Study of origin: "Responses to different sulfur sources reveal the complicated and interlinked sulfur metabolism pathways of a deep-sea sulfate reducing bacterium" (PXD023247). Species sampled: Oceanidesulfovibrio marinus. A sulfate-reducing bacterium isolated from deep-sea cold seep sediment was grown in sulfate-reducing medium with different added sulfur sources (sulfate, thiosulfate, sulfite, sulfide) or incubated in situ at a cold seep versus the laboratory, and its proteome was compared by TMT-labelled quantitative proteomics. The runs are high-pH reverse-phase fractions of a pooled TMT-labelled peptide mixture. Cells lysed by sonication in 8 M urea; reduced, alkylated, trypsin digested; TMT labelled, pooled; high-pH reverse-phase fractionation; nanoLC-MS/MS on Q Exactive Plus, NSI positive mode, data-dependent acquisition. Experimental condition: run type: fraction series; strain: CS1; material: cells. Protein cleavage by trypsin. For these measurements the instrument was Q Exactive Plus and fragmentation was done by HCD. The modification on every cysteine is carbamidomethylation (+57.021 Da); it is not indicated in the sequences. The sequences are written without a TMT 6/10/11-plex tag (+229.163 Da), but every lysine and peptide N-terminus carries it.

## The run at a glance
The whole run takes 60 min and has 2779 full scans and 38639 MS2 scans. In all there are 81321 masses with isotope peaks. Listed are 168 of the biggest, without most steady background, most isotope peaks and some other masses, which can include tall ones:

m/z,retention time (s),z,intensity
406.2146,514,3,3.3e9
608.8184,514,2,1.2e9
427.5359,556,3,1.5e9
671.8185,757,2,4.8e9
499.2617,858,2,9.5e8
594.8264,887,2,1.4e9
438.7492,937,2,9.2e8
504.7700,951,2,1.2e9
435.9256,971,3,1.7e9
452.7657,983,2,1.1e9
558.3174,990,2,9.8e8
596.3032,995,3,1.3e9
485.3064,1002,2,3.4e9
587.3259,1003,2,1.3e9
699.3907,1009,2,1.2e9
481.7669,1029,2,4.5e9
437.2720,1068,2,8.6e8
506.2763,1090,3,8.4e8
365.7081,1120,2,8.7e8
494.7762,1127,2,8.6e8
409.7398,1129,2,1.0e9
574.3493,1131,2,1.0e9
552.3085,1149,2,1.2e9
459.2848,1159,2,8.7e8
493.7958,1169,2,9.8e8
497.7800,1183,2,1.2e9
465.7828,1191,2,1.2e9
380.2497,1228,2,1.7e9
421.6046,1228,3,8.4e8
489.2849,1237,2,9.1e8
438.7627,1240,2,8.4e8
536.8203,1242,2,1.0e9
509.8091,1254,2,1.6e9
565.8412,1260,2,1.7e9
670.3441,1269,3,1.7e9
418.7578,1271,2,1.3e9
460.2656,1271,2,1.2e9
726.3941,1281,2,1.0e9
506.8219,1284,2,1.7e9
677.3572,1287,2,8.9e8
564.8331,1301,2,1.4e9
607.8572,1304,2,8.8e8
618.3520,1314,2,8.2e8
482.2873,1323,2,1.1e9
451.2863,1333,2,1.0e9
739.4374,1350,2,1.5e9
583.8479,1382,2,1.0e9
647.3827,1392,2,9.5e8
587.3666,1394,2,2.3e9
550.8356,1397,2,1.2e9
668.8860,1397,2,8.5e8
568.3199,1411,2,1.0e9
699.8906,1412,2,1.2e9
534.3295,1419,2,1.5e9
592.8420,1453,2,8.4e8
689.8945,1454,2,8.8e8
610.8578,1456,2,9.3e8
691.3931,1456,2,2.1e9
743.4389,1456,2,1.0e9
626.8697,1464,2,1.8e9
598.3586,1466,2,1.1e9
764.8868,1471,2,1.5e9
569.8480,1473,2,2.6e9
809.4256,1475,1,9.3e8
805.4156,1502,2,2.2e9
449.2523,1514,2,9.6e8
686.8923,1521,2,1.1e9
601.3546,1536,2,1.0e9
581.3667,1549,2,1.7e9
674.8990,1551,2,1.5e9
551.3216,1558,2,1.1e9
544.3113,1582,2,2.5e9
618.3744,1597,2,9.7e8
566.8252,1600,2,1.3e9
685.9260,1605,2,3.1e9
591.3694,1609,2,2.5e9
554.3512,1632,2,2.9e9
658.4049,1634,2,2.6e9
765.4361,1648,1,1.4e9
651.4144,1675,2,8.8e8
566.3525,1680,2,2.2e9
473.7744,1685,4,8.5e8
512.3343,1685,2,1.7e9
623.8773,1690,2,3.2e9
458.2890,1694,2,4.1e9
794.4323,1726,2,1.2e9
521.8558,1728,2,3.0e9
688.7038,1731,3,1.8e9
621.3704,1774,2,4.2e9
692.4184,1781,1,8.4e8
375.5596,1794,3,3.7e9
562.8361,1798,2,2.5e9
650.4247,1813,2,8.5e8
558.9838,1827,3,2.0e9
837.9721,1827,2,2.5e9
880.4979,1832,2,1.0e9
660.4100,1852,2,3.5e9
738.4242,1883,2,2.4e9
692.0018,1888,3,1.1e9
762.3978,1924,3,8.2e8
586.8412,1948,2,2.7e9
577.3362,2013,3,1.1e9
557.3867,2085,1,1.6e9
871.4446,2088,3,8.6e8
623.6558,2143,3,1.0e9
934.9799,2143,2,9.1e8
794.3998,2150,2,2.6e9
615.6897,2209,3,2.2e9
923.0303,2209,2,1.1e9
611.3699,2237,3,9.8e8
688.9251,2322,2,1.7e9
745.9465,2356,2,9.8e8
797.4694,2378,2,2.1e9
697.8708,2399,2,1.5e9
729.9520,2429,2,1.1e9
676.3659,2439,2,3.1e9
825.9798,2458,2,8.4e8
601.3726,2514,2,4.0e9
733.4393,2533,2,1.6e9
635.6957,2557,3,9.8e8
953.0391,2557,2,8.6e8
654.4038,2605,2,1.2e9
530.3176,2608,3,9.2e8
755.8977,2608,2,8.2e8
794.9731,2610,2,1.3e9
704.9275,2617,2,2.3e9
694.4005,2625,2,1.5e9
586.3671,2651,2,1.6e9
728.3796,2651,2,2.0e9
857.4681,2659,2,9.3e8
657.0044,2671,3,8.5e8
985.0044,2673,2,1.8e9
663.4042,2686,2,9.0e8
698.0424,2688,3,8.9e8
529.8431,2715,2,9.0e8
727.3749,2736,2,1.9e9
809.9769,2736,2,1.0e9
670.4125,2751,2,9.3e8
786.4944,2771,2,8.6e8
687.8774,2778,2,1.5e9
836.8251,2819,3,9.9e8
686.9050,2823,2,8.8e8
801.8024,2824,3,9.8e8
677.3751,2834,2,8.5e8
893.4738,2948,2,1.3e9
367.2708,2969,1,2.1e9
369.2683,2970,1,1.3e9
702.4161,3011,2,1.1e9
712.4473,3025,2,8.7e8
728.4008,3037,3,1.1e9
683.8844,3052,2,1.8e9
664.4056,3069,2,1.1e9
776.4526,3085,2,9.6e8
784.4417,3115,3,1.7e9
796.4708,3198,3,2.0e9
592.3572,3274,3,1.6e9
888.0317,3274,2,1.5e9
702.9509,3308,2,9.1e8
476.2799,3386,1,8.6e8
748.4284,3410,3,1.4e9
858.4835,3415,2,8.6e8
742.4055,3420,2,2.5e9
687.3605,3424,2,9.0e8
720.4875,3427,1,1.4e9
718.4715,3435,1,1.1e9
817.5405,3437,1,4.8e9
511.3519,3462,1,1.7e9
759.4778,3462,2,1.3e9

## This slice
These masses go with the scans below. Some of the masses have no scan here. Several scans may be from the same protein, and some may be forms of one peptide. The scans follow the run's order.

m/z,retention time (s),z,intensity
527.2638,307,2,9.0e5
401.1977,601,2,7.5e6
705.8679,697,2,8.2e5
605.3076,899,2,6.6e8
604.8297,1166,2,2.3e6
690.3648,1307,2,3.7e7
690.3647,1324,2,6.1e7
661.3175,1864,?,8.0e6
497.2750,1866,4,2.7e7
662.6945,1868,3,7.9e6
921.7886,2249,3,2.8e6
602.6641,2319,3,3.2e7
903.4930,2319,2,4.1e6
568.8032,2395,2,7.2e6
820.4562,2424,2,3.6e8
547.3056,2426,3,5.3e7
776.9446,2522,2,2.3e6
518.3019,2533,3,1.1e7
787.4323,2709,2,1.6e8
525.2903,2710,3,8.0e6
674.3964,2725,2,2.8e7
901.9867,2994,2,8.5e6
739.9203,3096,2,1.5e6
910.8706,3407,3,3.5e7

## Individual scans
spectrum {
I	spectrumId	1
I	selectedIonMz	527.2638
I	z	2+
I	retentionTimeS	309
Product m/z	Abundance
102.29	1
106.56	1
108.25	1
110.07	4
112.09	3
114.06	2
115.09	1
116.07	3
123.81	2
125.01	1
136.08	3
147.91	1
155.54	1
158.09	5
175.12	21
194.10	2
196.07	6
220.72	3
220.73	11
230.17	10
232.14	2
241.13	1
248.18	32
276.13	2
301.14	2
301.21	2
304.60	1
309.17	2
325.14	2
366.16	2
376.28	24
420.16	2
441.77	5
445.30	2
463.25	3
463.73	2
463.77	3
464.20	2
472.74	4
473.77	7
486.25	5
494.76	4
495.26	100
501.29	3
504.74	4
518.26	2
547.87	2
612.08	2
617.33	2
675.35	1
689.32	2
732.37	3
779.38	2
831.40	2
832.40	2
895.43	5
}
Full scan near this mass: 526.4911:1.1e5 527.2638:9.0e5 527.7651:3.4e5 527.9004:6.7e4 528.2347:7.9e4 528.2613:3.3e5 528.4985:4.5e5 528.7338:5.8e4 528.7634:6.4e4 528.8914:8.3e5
Best match: AAESSGM(ox)R
Confidence: favoured, 70%
Close rivals: another sequence or form [outside chance, 30%]
Source protein: Trk system potassium uptake protein TrkA (E8L03_00210, A0ABX6NCG1), if the peptide is right
Peak labels:
112.09	R-NH3 immonium
158.09	y1-NH3
175.12	y1
230.17	cleaved tag
301.21	b1
495.26	prec-CH4SO^2+
501.29	b3
518.26	prec-H2O^2+
675.35	b5
689.32	y7-CH4SO
732.37	b6

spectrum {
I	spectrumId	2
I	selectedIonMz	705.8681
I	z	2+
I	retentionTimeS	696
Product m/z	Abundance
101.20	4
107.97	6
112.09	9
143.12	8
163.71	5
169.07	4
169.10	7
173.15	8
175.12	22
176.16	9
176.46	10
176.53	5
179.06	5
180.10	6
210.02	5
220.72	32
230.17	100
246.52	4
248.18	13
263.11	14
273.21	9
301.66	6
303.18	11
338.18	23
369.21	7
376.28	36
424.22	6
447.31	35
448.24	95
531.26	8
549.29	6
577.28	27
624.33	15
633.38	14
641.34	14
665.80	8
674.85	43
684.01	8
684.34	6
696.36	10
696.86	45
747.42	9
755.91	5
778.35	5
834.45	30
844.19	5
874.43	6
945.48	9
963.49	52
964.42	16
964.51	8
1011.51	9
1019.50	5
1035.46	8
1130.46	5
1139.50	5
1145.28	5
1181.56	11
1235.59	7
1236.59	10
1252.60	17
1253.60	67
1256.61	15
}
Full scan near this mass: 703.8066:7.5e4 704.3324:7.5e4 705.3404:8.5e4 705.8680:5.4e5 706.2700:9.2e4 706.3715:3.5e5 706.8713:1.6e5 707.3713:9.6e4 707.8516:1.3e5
Best match: W(diox)ESNGEAK
Confidence: probable, 90%
Source protein: Uncharacterized protein (DQK91_11690, A0A6P1ZI58)
Peak labels:
230.17	cleaved tag
376.28	y1
447.31	y2
448.24	b1
549.29	a2
577.28	b2
633.38	y4
696.86	prec-H2O^2+
747.42	y5
778.35	b4
834.45	y6
945.48	y7-H2O
963.49	y7
964.42	b6
1035.46	b7

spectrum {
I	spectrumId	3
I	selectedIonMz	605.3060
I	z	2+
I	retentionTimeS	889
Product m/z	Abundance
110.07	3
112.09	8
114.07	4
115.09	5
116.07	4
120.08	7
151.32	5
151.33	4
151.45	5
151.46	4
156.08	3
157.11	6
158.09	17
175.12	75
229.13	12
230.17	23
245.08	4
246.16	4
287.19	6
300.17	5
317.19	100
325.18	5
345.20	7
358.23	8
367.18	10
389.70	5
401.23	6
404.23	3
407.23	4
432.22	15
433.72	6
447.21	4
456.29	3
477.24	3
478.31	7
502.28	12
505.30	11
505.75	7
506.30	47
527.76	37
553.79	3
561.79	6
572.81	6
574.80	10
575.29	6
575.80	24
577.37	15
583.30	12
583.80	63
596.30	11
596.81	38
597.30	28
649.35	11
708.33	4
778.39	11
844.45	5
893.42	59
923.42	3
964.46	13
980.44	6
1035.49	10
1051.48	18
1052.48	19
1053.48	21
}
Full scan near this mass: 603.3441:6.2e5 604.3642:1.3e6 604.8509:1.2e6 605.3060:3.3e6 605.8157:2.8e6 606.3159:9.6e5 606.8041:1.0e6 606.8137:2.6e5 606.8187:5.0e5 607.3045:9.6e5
Best match: GNTFEDAAR
Confidence: secure, 99%
Source protein: Cystathionine gamma-synthase family protein (E8L03_07280, A0ABX6NDU8)
Peak labels:
112.09	R-NH3 immonium
120.08	F immonium
157.11	y1-H2O
158.09	y1-NH3
175.12	y1
229.13	y2-NH3
230.17	cleaved tag
245.08	internal ED
246.16	y2
287.19	b1
300.17	y3-NH3
317.19	y3
401.23	b2
432.22	y4
502.28	b3
596.30	prec-H2O^2+
649.35	b4
708.33	y6
778.39	b5
893.42	b6
923.42	y8
964.46	b7
1035.49	b8

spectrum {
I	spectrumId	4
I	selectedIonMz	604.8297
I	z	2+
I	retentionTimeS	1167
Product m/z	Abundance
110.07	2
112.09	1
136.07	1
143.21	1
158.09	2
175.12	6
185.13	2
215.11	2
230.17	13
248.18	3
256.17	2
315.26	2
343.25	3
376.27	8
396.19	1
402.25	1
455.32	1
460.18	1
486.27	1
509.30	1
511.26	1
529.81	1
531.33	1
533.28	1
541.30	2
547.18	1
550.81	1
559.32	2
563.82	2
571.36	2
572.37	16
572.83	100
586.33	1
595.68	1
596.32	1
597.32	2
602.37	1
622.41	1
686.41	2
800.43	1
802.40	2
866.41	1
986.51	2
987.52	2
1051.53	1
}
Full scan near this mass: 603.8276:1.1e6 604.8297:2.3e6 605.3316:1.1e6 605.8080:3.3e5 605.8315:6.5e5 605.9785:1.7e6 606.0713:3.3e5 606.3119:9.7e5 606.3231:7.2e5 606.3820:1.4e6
Best match: ISEM(ox)TGIGR
Confidence: probable, 90%
Source protein: Monovalent cation/H+ antiporter subunit D family protein (DQK91_07870, A0A6P1ZK62)
Peak labels:
112.09	R-NH3 immonium
158.09	y1-NH3
175.12	y1
215.11	y2-NH3
230.17	cleaved tag
315.26	a1
343.25	b1
402.25	y4
486.27	y5-NH3
531.33	a3
559.32	b3
572.83	prec-CH4SO^2+
586.33	y6-CH4SO
596.32	prec-NH3^2+
800.43	b6-CH4SO
802.40	y8-CH4SO
866.41	y8

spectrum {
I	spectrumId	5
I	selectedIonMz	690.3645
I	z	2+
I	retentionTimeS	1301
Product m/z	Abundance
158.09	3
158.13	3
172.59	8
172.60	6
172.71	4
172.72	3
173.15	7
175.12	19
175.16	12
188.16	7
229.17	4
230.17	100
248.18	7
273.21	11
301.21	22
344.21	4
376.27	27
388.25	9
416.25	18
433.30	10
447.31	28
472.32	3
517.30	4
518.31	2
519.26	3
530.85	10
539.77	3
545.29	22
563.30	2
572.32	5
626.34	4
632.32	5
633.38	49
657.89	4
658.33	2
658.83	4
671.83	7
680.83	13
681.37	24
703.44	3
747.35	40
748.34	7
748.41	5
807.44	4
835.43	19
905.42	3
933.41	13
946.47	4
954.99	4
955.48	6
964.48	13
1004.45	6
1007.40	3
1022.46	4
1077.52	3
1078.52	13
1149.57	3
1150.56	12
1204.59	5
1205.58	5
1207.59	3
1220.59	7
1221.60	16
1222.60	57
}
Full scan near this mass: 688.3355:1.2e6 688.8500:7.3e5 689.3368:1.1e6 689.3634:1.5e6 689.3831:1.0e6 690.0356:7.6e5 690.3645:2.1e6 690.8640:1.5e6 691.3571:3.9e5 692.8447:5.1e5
Compared with scan 2, the neutral mass is about 31.01 Da lighter. Shared peaks include that scan's y1, y2 and y4. Shifted by that mass: that scan's b4 to 747.35, b6 to 933.41, b7 to 1004.45.
Best match: WESN(deam)GEAK
Confidence: secure, 99%
Source protein: Uncharacterized protein (DQK91_11690, A0A6P1ZI58)
Peak labels:
230.17	cleaved tag
376.27	y1
388.25	a1
416.25	b1
447.31	y2
517.30	a2
545.29	b2
632.32	b3
633.38	y4
747.35	b4
748.41	y5
835.43	y6
905.42	a6
933.41	b6
946.47	y7-H2O
964.48	y7
1004.45	b7

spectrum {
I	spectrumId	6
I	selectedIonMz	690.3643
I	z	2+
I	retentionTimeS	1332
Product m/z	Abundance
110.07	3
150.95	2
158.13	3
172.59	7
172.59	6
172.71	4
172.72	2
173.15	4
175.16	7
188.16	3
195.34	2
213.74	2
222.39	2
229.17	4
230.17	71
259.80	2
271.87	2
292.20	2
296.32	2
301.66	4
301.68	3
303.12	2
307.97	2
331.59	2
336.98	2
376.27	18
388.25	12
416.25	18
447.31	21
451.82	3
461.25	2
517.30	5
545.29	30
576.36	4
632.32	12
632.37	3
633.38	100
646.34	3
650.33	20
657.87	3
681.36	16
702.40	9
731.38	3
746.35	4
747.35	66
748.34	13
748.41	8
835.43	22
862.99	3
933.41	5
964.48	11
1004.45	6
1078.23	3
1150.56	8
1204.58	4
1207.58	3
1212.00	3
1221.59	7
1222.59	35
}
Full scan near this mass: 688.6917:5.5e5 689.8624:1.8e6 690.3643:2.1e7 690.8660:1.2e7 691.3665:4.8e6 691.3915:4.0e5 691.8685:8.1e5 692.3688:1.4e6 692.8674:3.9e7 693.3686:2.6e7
The same precursor as scan 5. Recurring here: that scan's b4, b6, b7, y1, y2, y4, y6 and y7.
Best match: WESN(deam)GEAK
Confidence: secure, 99%
Source protein: Uncharacterized protein (DQK91_11690, A0A6P1ZI58)
Peak labels:
230.17	cleaved tag
376.27	y1
388.25	a1
416.25	b1
447.31	y2
517.30	a2
545.29	b2
576.36	y3
632.32	b3
633.38	y4
681.36	prec-H2O^2+
731.38	y5-NH3
747.35	b4
835.43	y6
933.41	b6
964.48	y7
1004.45	b7

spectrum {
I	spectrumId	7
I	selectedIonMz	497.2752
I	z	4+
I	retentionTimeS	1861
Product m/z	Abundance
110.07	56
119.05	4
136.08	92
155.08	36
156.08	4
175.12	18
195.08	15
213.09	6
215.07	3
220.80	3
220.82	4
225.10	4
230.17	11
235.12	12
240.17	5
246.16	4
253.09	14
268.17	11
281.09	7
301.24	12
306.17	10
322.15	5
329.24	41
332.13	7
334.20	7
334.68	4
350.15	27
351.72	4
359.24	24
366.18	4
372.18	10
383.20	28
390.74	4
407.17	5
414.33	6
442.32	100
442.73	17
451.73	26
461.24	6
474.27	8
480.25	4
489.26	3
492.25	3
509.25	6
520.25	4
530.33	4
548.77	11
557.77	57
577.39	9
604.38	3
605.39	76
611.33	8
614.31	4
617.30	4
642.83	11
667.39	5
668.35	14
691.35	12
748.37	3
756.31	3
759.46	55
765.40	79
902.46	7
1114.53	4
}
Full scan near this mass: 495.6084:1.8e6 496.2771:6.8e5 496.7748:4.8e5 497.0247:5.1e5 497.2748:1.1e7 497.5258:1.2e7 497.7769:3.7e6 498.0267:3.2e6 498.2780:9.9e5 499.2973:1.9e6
Best match: VLYPGLPDHPGHDIAR
Confidence: secure, 99%
Source protein: Cystathionine gamma-synthase family protein (E8L03_07280, A0ABX6NDU8)
Peak labels:
110.07	H immonium
136.08	Y immonium
155.08	internal PG
175.12	y1
213.09	internal PD
225.10	internal DH-CO
230.17	cleaved tag
235.12	internal HP
246.16	y2
253.09	internal DH
268.17	internal PGL
301.24	a1
306.17	y5^2+
329.24	b1
334.68	y6^2+
350.15	internal PDH
359.24	y3
366.18	internal HDI
372.18	y10^3+
383.20	y7^2+
407.17	internal DHPG
414.33	a2
442.32	b2
442.73	y8-H2O^2+
451.73	y8^2+
461.24	y13^3+
474.27	y4
480.25	internal PGLPD
509.25	y9^2+
520.25	internal PGHDI
548.77	y10-H2O^2+
557.77	y10^2+
577.39	a3
605.39	b3
611.33	y5
614.31	y11^2+
617.30	internal PGLPDH
642.83	y12^2+
668.35	y6
691.35	y13^2+
748.37	y7-NH3
759.46	b5
765.40	y7
902.46	y8
1114.53	y10

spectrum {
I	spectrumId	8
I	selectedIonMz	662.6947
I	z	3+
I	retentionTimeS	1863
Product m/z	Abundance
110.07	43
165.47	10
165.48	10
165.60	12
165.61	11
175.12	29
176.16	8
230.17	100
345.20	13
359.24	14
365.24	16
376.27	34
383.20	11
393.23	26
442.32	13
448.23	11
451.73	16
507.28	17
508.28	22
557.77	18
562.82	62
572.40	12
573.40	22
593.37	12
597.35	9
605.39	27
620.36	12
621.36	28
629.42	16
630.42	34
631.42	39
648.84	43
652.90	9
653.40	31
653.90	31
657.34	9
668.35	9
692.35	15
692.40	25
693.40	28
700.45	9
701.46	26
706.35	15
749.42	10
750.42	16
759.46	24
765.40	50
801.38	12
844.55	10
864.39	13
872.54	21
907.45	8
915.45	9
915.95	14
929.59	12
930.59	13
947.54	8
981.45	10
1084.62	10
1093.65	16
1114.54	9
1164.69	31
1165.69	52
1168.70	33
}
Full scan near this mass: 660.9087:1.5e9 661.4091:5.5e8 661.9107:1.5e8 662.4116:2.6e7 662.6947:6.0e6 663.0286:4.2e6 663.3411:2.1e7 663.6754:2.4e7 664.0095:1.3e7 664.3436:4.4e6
Same neutral mass as scan 7, at another charge and at about the same time. The peaks in common include scan 7's y1, y3, y6, y7, y7^2+, y8^2+, y10 and y10^2+.
Best match: VLYPGLPDHPGHDIAR
Confidence: secure, 99%
Source protein: Cystathionine gamma-synthase family protein (E8L03_07280, A0ABX6NDU8)
Peak labels:
110.07	H immonium
175.12	y1
230.17	cleaved tag
359.24	y3
383.20	y7^2+
442.32	b2
451.73	y8^2+
557.77	y10^2+
605.39	b3
668.35	y6
759.46	b5
765.40	y7
844.55	a6
872.54	b6
1084.62	b8
1114.54	y10

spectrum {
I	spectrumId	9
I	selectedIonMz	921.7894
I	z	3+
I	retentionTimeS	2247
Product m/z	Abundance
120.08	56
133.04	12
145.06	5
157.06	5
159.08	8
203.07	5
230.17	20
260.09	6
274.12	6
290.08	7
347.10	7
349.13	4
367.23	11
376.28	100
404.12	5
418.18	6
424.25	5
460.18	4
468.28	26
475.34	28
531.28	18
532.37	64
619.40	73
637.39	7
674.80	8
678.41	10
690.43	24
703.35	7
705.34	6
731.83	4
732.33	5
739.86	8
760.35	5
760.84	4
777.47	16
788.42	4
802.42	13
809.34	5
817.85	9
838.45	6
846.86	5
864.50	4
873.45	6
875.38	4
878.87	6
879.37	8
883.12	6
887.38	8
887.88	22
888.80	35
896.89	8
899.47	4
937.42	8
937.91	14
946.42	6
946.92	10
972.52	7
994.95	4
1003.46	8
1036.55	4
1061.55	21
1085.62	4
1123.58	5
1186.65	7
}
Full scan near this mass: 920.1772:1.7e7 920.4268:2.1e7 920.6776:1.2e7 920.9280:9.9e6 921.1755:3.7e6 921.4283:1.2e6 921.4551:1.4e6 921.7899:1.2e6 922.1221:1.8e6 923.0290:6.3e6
Best match: unassigned

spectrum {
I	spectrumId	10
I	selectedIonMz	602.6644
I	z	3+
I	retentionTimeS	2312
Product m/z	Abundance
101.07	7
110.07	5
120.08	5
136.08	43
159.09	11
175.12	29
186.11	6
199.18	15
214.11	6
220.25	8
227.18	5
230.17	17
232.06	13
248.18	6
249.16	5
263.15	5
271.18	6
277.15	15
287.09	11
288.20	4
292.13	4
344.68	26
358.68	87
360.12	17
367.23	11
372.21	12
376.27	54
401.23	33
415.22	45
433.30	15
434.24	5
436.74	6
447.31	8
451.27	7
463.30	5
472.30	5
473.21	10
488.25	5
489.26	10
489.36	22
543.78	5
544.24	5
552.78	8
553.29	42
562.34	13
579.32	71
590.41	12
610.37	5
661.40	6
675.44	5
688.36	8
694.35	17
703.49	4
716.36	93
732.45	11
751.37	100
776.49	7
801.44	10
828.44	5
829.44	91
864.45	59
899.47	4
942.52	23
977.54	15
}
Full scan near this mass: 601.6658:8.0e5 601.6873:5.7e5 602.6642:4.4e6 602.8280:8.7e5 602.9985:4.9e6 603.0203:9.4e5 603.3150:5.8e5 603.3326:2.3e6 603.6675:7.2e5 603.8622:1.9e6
Best match: HGEYLILGDGAYLR
Confidence: secure, 99%
Source protein: Uncharacterized protein (DQK91_11690, A0A6P1ZI58)
Peak labels:
110.07	H immonium
136.08	Y immonium
175.12	y1
199.18	internal LI-CO
227.18	internal LI
230.17	cleaved tag
271.18	y2-NH3
277.15	b3^2+
288.20	y2
292.13	internal GAY
358.68	b4^2+
367.23	b1
415.22	b5^2+
434.24	y3-NH3
451.27	y3
553.29	b3
579.32	y5
688.36	a4
694.35	y6
716.36	b4
751.37	y7
801.44	a5
829.44	b5
864.45	y8
942.52	b6
977.54	y9

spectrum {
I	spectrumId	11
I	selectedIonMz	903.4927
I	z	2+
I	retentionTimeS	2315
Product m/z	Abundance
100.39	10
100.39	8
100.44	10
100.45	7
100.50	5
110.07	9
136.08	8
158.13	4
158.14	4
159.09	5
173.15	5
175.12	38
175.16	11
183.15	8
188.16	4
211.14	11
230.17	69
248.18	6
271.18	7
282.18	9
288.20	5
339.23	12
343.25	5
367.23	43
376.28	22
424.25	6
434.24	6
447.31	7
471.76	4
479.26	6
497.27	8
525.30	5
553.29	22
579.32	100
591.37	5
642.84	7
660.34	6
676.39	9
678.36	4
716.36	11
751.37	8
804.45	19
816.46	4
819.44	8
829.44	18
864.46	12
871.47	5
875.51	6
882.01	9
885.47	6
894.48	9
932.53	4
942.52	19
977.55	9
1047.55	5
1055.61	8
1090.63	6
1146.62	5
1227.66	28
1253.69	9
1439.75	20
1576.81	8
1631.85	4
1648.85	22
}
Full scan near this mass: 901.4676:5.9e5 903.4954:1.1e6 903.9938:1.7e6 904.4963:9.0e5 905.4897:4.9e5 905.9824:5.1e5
The same neutral mass as scan 10, at another charge and at about the same time. The peaks in common include that scan's b5, b6, y1, y2, y5, y7, y8 and y9.
Best match: HGEYLILGDGAYLR
Confidence: secure, 99%
Source protein: Uncharacterized protein (DQK91_11690, A0A6P1ZI58)
Peak labels:
110.07	H immonium
136.08	Y immonium
175.12	y1
230.17	cleaved tag
271.18	y2-NH3
288.20	y2
339.23	a1
367.23	b1
424.25	b2
434.24	y3-NH3
525.30	a3
553.29	b3
579.32	y5
642.84	b10^2+
678.36	b11^2+
716.36	b4
751.37	y7
829.44	b5
864.46	y8
894.48	prec-H2O^2+
942.52	b6
977.55	y9
1055.61	b7
1090.63	y10
1227.66	b9
1253.69	y11
1439.75	y13

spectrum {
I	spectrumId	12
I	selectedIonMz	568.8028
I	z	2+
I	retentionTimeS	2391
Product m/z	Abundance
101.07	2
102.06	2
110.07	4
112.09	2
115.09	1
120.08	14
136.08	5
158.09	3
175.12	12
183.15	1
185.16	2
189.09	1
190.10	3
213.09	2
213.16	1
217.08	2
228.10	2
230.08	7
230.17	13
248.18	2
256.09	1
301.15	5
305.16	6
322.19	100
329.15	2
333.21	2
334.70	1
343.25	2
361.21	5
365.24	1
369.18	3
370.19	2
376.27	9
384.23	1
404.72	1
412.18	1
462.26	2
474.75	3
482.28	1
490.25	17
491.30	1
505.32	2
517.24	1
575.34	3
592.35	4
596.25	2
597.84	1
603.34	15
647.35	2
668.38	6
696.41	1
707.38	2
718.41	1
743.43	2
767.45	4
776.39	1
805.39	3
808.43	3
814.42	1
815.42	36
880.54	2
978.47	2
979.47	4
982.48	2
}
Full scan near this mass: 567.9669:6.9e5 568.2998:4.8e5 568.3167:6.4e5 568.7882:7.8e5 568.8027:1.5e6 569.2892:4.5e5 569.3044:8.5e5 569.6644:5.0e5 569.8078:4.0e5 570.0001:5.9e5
Best match: MELPDFR
Confidence: probable, 90%
Source protein: Trk system potassium uptake protein TrkA (E8L03_00210, A0ABX6NCG1)
Peak labels:
102.06	E immonium
112.09	R-NH3 immonium
120.08	F immonium
158.09	y1-NH3
175.12	y1
213.09	internal PD
230.17	cleaved tag
305.16	y2-NH3
322.19	y2
333.21	a1
361.21	b1
462.26	a2
490.25	b2
517.24	y4-NH3
575.34	a3
603.34	b3
647.35	y5
776.39	y6
815.42	b5

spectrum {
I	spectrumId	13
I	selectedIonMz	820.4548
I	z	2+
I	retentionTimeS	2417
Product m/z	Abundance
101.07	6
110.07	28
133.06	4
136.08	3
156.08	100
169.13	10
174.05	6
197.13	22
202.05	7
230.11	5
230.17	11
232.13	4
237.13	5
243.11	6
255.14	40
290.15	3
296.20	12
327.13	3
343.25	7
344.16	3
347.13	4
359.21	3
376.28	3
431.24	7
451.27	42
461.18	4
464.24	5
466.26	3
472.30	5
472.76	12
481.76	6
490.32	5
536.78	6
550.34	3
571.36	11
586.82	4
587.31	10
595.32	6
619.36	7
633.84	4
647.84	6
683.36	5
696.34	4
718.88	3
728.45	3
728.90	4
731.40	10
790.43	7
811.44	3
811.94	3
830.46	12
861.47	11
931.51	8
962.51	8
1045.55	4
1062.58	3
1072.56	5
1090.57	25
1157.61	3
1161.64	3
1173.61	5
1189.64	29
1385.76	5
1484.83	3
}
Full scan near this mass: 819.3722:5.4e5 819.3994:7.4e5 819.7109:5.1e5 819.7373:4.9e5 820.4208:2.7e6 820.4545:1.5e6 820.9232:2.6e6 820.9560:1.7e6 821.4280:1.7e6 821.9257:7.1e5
Best match: LFEGNATQVPVVH
Confidence: secure, 99%
Source protein: Cystathionine gamma-synthase family protein (E8L03_07280, A0ABX6NDU8)
Peak labels:
101.07	Q immonium
110.07	H immonium
156.08	y1
169.13	internal VP-CO
197.13	internal VP
230.11	internal TQ
230.17	cleaved tag
237.13	y2-H2O
243.11	internal GNA
255.14	y2
296.20	internal VPV
343.25	b1
344.16	internal GNAT
451.27	y4
490.32	b2
550.34	y5
619.36	b3
790.43	b5
811.94	prec-NH3^2+
861.47	b6
962.51	b7
1062.58	a8
1072.56	b8-H2O
1090.57	b8
1161.64	a9
1189.64	b9
1385.76	b11
1484.83	b12

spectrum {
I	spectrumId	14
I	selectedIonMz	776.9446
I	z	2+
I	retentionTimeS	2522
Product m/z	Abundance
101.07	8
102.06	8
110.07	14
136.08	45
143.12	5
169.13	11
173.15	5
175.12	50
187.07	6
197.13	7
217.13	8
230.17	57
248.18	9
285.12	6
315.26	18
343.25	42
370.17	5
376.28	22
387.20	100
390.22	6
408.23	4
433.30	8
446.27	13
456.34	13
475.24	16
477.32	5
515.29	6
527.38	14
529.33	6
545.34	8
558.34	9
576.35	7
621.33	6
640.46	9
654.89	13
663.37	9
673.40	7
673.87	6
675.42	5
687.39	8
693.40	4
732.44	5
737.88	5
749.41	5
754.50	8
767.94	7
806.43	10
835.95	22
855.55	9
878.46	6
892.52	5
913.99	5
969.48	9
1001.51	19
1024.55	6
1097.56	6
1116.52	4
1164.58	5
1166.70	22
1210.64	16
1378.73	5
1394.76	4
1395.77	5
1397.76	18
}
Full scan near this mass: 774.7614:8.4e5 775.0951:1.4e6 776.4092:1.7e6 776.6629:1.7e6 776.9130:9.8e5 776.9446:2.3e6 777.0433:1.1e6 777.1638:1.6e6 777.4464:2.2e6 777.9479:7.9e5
Best match: LIAINTPVDPDR
Confidence: probable, 90%
Source protein: Hsp20/alpha crystallin family protein (DQK91_13530, A0A6P1ZIB0)
Peak labels:
175.12	y1
230.17	cleaved tag
315.26	a1
343.25	b1
370.17	y3-NH3
387.20	y3
456.34	b2
527.38	b3
640.46	b4
754.50	b5
767.94	prec-H2O^2+
855.55	b6
1097.56	y10
1166.70	b9
1210.64	y11
Further peaks fit a co-eluting peptide: VGFESGYM(ox)PFEM(ox)TDTK, 3+, precursor 777.04. Ions: y1 376.28, y2 477.32, y4 693.40, b5 749.41, b6 806.43, b7 969.48, b8 1116.52

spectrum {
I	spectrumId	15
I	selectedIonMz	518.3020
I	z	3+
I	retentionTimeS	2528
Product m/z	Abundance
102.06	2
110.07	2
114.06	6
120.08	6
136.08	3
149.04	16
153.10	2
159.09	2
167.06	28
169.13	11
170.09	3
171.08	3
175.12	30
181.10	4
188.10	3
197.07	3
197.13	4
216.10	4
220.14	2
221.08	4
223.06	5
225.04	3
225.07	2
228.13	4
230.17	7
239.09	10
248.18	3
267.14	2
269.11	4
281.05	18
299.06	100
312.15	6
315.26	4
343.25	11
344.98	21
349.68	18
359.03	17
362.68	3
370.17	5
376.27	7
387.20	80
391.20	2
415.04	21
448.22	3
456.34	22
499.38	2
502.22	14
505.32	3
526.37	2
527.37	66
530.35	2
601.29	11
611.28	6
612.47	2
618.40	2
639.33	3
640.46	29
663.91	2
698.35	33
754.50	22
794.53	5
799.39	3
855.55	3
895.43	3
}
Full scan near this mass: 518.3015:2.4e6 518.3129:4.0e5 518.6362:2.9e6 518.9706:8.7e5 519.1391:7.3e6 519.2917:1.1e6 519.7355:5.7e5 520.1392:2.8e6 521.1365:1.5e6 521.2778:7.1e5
The same neutral mass as scan 14, in a different charge state and at about the same time. Shared peaks include scan 14's b1, b2, b3, b4, b5, b6, y1 and y3.
Best match: LIAINTPVDPDR
Confidence: secure, 99%
Source protein: Hsp20/alpha crystallin family protein (DQK91_13530, A0A6P1ZIB0)
Peak labels:
169.13	internal PV-CO
175.12	y1
188.10	internal NT-CO
197.13	internal PV
216.10	internal NT
228.13	internal IN
230.17	cleaved tag
312.15	internal PVD
315.26	a1
343.25	b1
349.68	y6^2+
370.17	y3-NH3
387.20	y3
391.20	y7-H2O^2+
448.22	y8-H2O^2+
456.34	b2
499.38	a3
502.22	y4
527.37	b3
601.29	y5
612.47	a4
640.46	b4
698.35	y6
754.50	b5
799.39	y7
855.55	b6
895.43	y8-H2O

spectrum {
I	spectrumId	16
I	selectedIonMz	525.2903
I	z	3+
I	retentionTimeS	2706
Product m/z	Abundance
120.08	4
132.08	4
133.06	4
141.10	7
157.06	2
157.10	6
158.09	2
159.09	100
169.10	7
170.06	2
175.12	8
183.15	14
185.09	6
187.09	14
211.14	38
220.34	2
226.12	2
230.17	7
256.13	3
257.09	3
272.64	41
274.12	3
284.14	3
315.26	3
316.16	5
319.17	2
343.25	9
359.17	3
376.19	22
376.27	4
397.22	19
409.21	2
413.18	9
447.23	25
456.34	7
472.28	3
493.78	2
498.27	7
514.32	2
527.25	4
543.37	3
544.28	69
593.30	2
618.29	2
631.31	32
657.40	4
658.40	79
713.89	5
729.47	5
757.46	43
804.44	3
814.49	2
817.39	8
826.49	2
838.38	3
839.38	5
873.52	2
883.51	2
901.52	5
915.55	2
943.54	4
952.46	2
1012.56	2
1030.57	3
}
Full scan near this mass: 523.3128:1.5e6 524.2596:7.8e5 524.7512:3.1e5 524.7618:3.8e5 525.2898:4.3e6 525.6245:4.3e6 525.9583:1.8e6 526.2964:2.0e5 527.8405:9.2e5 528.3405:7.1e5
Best match: LLSDVWSPAGGSR
Confidence: secure, 99%
Source protein: Hsp20/alpha crystallin family protein (DQK91_13530, A0A6P1ZIB0)
Peak labels:
141.10	internal PA-CO
157.10	internal SP-CO
158.09	y1-NH3
159.09	W immonium
169.10	internal PA
175.12	y1
185.09	internal SP
226.12	internal PAG
230.17	cleaved tag
256.13	internal SPA
272.64	y6^2+
274.12	internal WS
315.26	a1
316.16	y7^2+
319.17	y3
343.25	b1
359.17	y4-NH3
376.19	y4
447.23	y5
456.34	b2
527.25	y6-NH3
543.37	b3
544.28	y6
631.31	y7
658.40	b4
729.47	a5
757.46	b5
817.39	y8
915.55	a6
943.54	b6
1012.56	b7-H2O
1030.57	b7

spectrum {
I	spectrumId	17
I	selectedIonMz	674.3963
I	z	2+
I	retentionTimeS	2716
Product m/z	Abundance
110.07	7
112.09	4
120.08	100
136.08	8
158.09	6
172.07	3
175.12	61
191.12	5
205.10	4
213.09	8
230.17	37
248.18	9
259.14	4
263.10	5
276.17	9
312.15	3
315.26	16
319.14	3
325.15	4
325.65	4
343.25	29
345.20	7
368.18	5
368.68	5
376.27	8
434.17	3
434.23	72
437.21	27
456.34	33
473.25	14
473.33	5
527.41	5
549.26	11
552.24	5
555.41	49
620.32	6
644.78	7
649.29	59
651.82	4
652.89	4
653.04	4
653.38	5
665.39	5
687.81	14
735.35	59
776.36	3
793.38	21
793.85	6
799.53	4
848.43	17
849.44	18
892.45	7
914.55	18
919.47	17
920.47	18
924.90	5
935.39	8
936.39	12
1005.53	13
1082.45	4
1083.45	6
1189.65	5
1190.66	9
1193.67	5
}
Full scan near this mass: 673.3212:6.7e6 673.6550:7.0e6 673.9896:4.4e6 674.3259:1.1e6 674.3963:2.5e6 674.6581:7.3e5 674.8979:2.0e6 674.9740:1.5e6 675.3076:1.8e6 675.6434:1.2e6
Best match: ILVPFN(deam)GTTR
Confidence: secure, 99%
Source protein: Trk system potassium uptake protein TrkA (E8L03_00210, A0ABX6NCG1)
Peak labels:
112.09	R-NH3 immonium
120.08	F immonium
158.09	y1-NH3
175.12	y1
230.17	cleaved tag
259.14	y2-NH3
263.10	internal FN(deam)
276.17	y2
315.26	a1
343.25	b1
434.23	y4
456.34	b2
527.41	a3
549.26	y5
555.41	b3
665.39	prec-H2O^2+
776.36	y7-NH3
793.38	y7
799.53	b5
892.45	y8
914.55	b6
1005.53	y9

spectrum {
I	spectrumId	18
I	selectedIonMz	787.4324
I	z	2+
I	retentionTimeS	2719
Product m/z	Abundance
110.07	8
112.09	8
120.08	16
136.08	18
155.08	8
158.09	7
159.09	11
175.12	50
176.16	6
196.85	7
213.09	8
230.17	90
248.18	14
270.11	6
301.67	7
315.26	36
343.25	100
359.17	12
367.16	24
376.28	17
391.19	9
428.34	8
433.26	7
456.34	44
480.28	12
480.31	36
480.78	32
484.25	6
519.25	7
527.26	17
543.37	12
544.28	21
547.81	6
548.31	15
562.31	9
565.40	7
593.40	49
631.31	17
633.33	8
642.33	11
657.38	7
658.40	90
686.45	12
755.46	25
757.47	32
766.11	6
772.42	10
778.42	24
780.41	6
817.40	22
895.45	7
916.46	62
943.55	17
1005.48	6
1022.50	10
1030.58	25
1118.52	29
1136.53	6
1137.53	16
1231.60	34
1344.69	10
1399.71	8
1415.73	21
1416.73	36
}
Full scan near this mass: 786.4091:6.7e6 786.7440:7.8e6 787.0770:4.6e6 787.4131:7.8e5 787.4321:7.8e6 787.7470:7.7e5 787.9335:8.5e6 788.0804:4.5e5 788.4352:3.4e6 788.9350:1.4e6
The same neutral mass as scan 16, at another charge and at about the same time. Recurring here: that scan's b4, b5, b6, b7, y1, y6, y7 and y8.
Best match: LLSDVWSPAGGSR
Confidence: secure, 99%
Source protein: Hsp20/alpha crystallin family protein (DQK91_13530, A0A6P1ZIB0)
Peak labels:
112.09	R-NH3 immonium
158.09	y1-NH3
159.09	W immonium
175.12	y1
230.17	cleaved tag
315.26	a1
343.25	b1
359.17	y4-NH3
428.34	a2
456.34	b2
527.26	y6-NH3
543.37	b3
544.28	y6
631.31	y7
658.40	b4
757.47	b5
778.42	prec-H2O^2+
817.40	y8
916.46	y9
943.55	b6
1030.58	b7
1118.52	y11
1231.60	y12

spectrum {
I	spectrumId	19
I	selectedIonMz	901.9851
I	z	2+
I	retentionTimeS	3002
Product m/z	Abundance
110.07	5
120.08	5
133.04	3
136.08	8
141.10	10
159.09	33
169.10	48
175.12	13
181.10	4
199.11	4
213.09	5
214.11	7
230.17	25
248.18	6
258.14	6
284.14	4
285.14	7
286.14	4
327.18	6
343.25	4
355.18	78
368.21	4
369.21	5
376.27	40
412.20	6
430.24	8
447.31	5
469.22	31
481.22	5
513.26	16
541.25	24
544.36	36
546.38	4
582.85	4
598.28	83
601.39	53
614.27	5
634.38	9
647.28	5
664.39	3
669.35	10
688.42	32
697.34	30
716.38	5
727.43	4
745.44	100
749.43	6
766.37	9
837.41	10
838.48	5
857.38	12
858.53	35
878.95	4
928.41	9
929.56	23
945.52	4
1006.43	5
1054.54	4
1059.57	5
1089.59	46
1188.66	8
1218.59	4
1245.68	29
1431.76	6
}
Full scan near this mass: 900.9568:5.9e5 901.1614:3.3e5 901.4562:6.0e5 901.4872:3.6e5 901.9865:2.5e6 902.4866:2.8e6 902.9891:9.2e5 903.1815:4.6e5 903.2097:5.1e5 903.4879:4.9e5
Best match: none found

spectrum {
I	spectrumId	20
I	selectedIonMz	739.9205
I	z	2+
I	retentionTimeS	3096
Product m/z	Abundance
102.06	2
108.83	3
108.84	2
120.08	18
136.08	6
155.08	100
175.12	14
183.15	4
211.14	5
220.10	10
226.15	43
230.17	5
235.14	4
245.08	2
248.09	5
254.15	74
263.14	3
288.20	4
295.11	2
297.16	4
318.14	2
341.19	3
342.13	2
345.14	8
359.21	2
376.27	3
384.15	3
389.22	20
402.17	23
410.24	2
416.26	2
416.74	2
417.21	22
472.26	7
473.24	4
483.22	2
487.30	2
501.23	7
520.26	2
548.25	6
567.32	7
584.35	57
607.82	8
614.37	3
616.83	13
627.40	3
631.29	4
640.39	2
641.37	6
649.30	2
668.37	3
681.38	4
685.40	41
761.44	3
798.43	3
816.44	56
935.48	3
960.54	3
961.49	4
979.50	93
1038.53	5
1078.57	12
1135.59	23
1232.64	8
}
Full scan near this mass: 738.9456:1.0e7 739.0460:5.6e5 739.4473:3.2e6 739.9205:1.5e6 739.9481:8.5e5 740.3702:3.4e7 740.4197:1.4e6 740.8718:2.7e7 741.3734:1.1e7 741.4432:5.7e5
Best match: unknown

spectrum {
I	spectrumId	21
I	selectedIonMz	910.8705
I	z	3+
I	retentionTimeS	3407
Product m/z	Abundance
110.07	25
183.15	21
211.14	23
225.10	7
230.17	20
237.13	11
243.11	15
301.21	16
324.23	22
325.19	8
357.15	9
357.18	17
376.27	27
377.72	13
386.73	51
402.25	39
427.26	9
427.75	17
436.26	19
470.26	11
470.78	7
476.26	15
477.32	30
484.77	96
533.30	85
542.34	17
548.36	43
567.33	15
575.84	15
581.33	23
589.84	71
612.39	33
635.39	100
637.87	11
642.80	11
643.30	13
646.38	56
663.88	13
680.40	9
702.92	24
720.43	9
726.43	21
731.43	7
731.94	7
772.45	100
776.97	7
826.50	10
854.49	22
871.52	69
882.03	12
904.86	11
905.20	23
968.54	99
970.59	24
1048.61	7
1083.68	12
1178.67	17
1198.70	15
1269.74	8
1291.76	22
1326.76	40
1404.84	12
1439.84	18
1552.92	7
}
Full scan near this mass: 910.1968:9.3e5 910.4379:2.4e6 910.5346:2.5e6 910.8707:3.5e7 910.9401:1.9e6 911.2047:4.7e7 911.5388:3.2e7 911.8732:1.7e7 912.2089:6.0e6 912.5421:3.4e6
Best match: ATPINQNPLLLGADLVVHSATK
Confidence: secure, 99%
Source protein: Cystathionine gamma-synthase family protein (E8L03_07280, A0ABX6NDU8)
Peak labels:
110.07	H immonium
183.15	internal PI-CO
211.14	internal PI
225.10	internal HS
230.17	cleaved tag
237.13	internal VH
243.11	internal NQ
301.21	b1
324.23	internal PLL
325.19	internal PIN
357.15	internal NQN
357.18	internal LGAD
376.27	y1
377.72	y5-H2O^2+
386.73	y5^2+
402.25	b2
427.26	y6-H2O^2+
427.75	y6-NH3^2+
436.26	y6^2+
477.32	y2
542.34	y8^2+
548.36	y3
612.39	b4
635.39	y4
663.88	y11^2+
720.43	y12^2+
726.43	b5
772.45	y5
776.97	y13^2+
826.50	a6
854.49	b6
871.52	y6
882.03	y15^2+
904.86	prec-H2O^3+
905.20	prec-NH3^3+
968.54	b7
970.59	y7
1048.61	b18^2+
1083.68	y8
1178.67	b9
1198.70	y9
1269.74	y10
1291.76	b10
1326.76	y11
1404.84	b11
1439.84	y12
1552.92	y13

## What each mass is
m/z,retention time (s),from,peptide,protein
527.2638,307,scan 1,AAESSGM(ox)R (uncertain),"Trk system potassium uptake protein TrkA (A0ABX6NCG1), if the peptide is right"
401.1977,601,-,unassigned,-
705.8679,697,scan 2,W(diox)ESNGEAK,Uncharacterized protein (A0A6P1ZI58)
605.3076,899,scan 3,GNTFEDAAR,Cystathionine gamma-synthase family protein (A0ABX6NDU8)
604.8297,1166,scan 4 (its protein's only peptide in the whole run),ISEM(ox)TGIGR,Monovalent cation/H+ antiporter subunit D family protein (A0A6P1ZK62) (rests on one peptide)
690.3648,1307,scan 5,WESN(deam)GEAK,Uncharacterized protein (A0A6P1ZI58)
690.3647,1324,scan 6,WESN(deam)GEAK,Uncharacterized protein (A0A6P1ZI58)
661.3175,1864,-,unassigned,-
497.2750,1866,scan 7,VLYPGLPDHPGHDIAR,Cystathionine gamma-synthase family protein (A0ABX6NDU8)
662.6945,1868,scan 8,VLYPGLPDHPGHDIAR,Cystathionine gamma-synthase family protein (A0ABX6NDU8)
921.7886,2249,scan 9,unassigned,-
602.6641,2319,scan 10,HGEYLILGDGAYLR,Uncharacterized protein (A0A6P1ZI58)
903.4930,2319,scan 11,HGEYLILGDGAYLR,Uncharacterized protein (A0A6P1ZI58)
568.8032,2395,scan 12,MELPDFR,Trk system potassium uptake protein TrkA (A0ABX6NCG1)
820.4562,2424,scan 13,LFEGNATQVPVVH,Cystathionine gamma-synthase family protein (A0ABX6NDU8)
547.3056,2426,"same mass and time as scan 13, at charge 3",LFEGNATQVPVVH,Cystathionine gamma-synthase family protein (A0ABX6NDU8)
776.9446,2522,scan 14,LIAINTPVDPDR,Hsp20/alpha crystallin family protein (A0A6P1ZIB0)
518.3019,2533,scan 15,LIAINTPVDPDR,Hsp20/alpha crystallin family protein (A0A6P1ZIB0)
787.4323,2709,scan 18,LLSDVWSPAGGSR,Hsp20/alpha crystallin family protein (A0A6P1ZIB0)
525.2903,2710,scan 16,LLSDVWSPAGGSR,Hsp20/alpha crystallin family protein (A0A6P1ZIB0)
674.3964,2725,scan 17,ILVPFN(deam)GTTR,Trk system potassium uptake protein TrkA (A0ABX6NCG1)
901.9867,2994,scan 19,unassigned,-
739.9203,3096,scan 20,unassigned,-
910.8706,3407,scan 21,ATPINQNPLLLGADLVVHSATK,Cystathionine gamma-synthase family protein (A0ABX6NDU8)

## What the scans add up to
- Scans 2, 5, 6, 10 and 11: 2 peptides of Uncharacterized protein (DQK91_11690, A0A6P1ZI58). These scans cover residues 30-51 of its 95 residues.
- Scans 3, 7, 8, 13 and 21: 4 peptides of Cystathionine gamma-synthase family protein (E8L03_07280, A0ABX6NDU8). These scans cover residues 21-33, 189-210, 286-301 and 317-325 of its 393 residues.
- Scans 12 and 17: 2 peptides of Trk system potassium uptake protein TrkA (E8L03_00210, A0ABX6NCG1). These scans cover residues 1-7 and 368-377 of its 490 residues. Scan 1 may belong here too.
- Scans 14, 15, 16 and 18: 2 peptides of Hsp20/alpha crystallin family protein (DQK91_13530, A0A6P1ZIB0). These scans cover residues 18-30 and 96-107 of its 135 residues.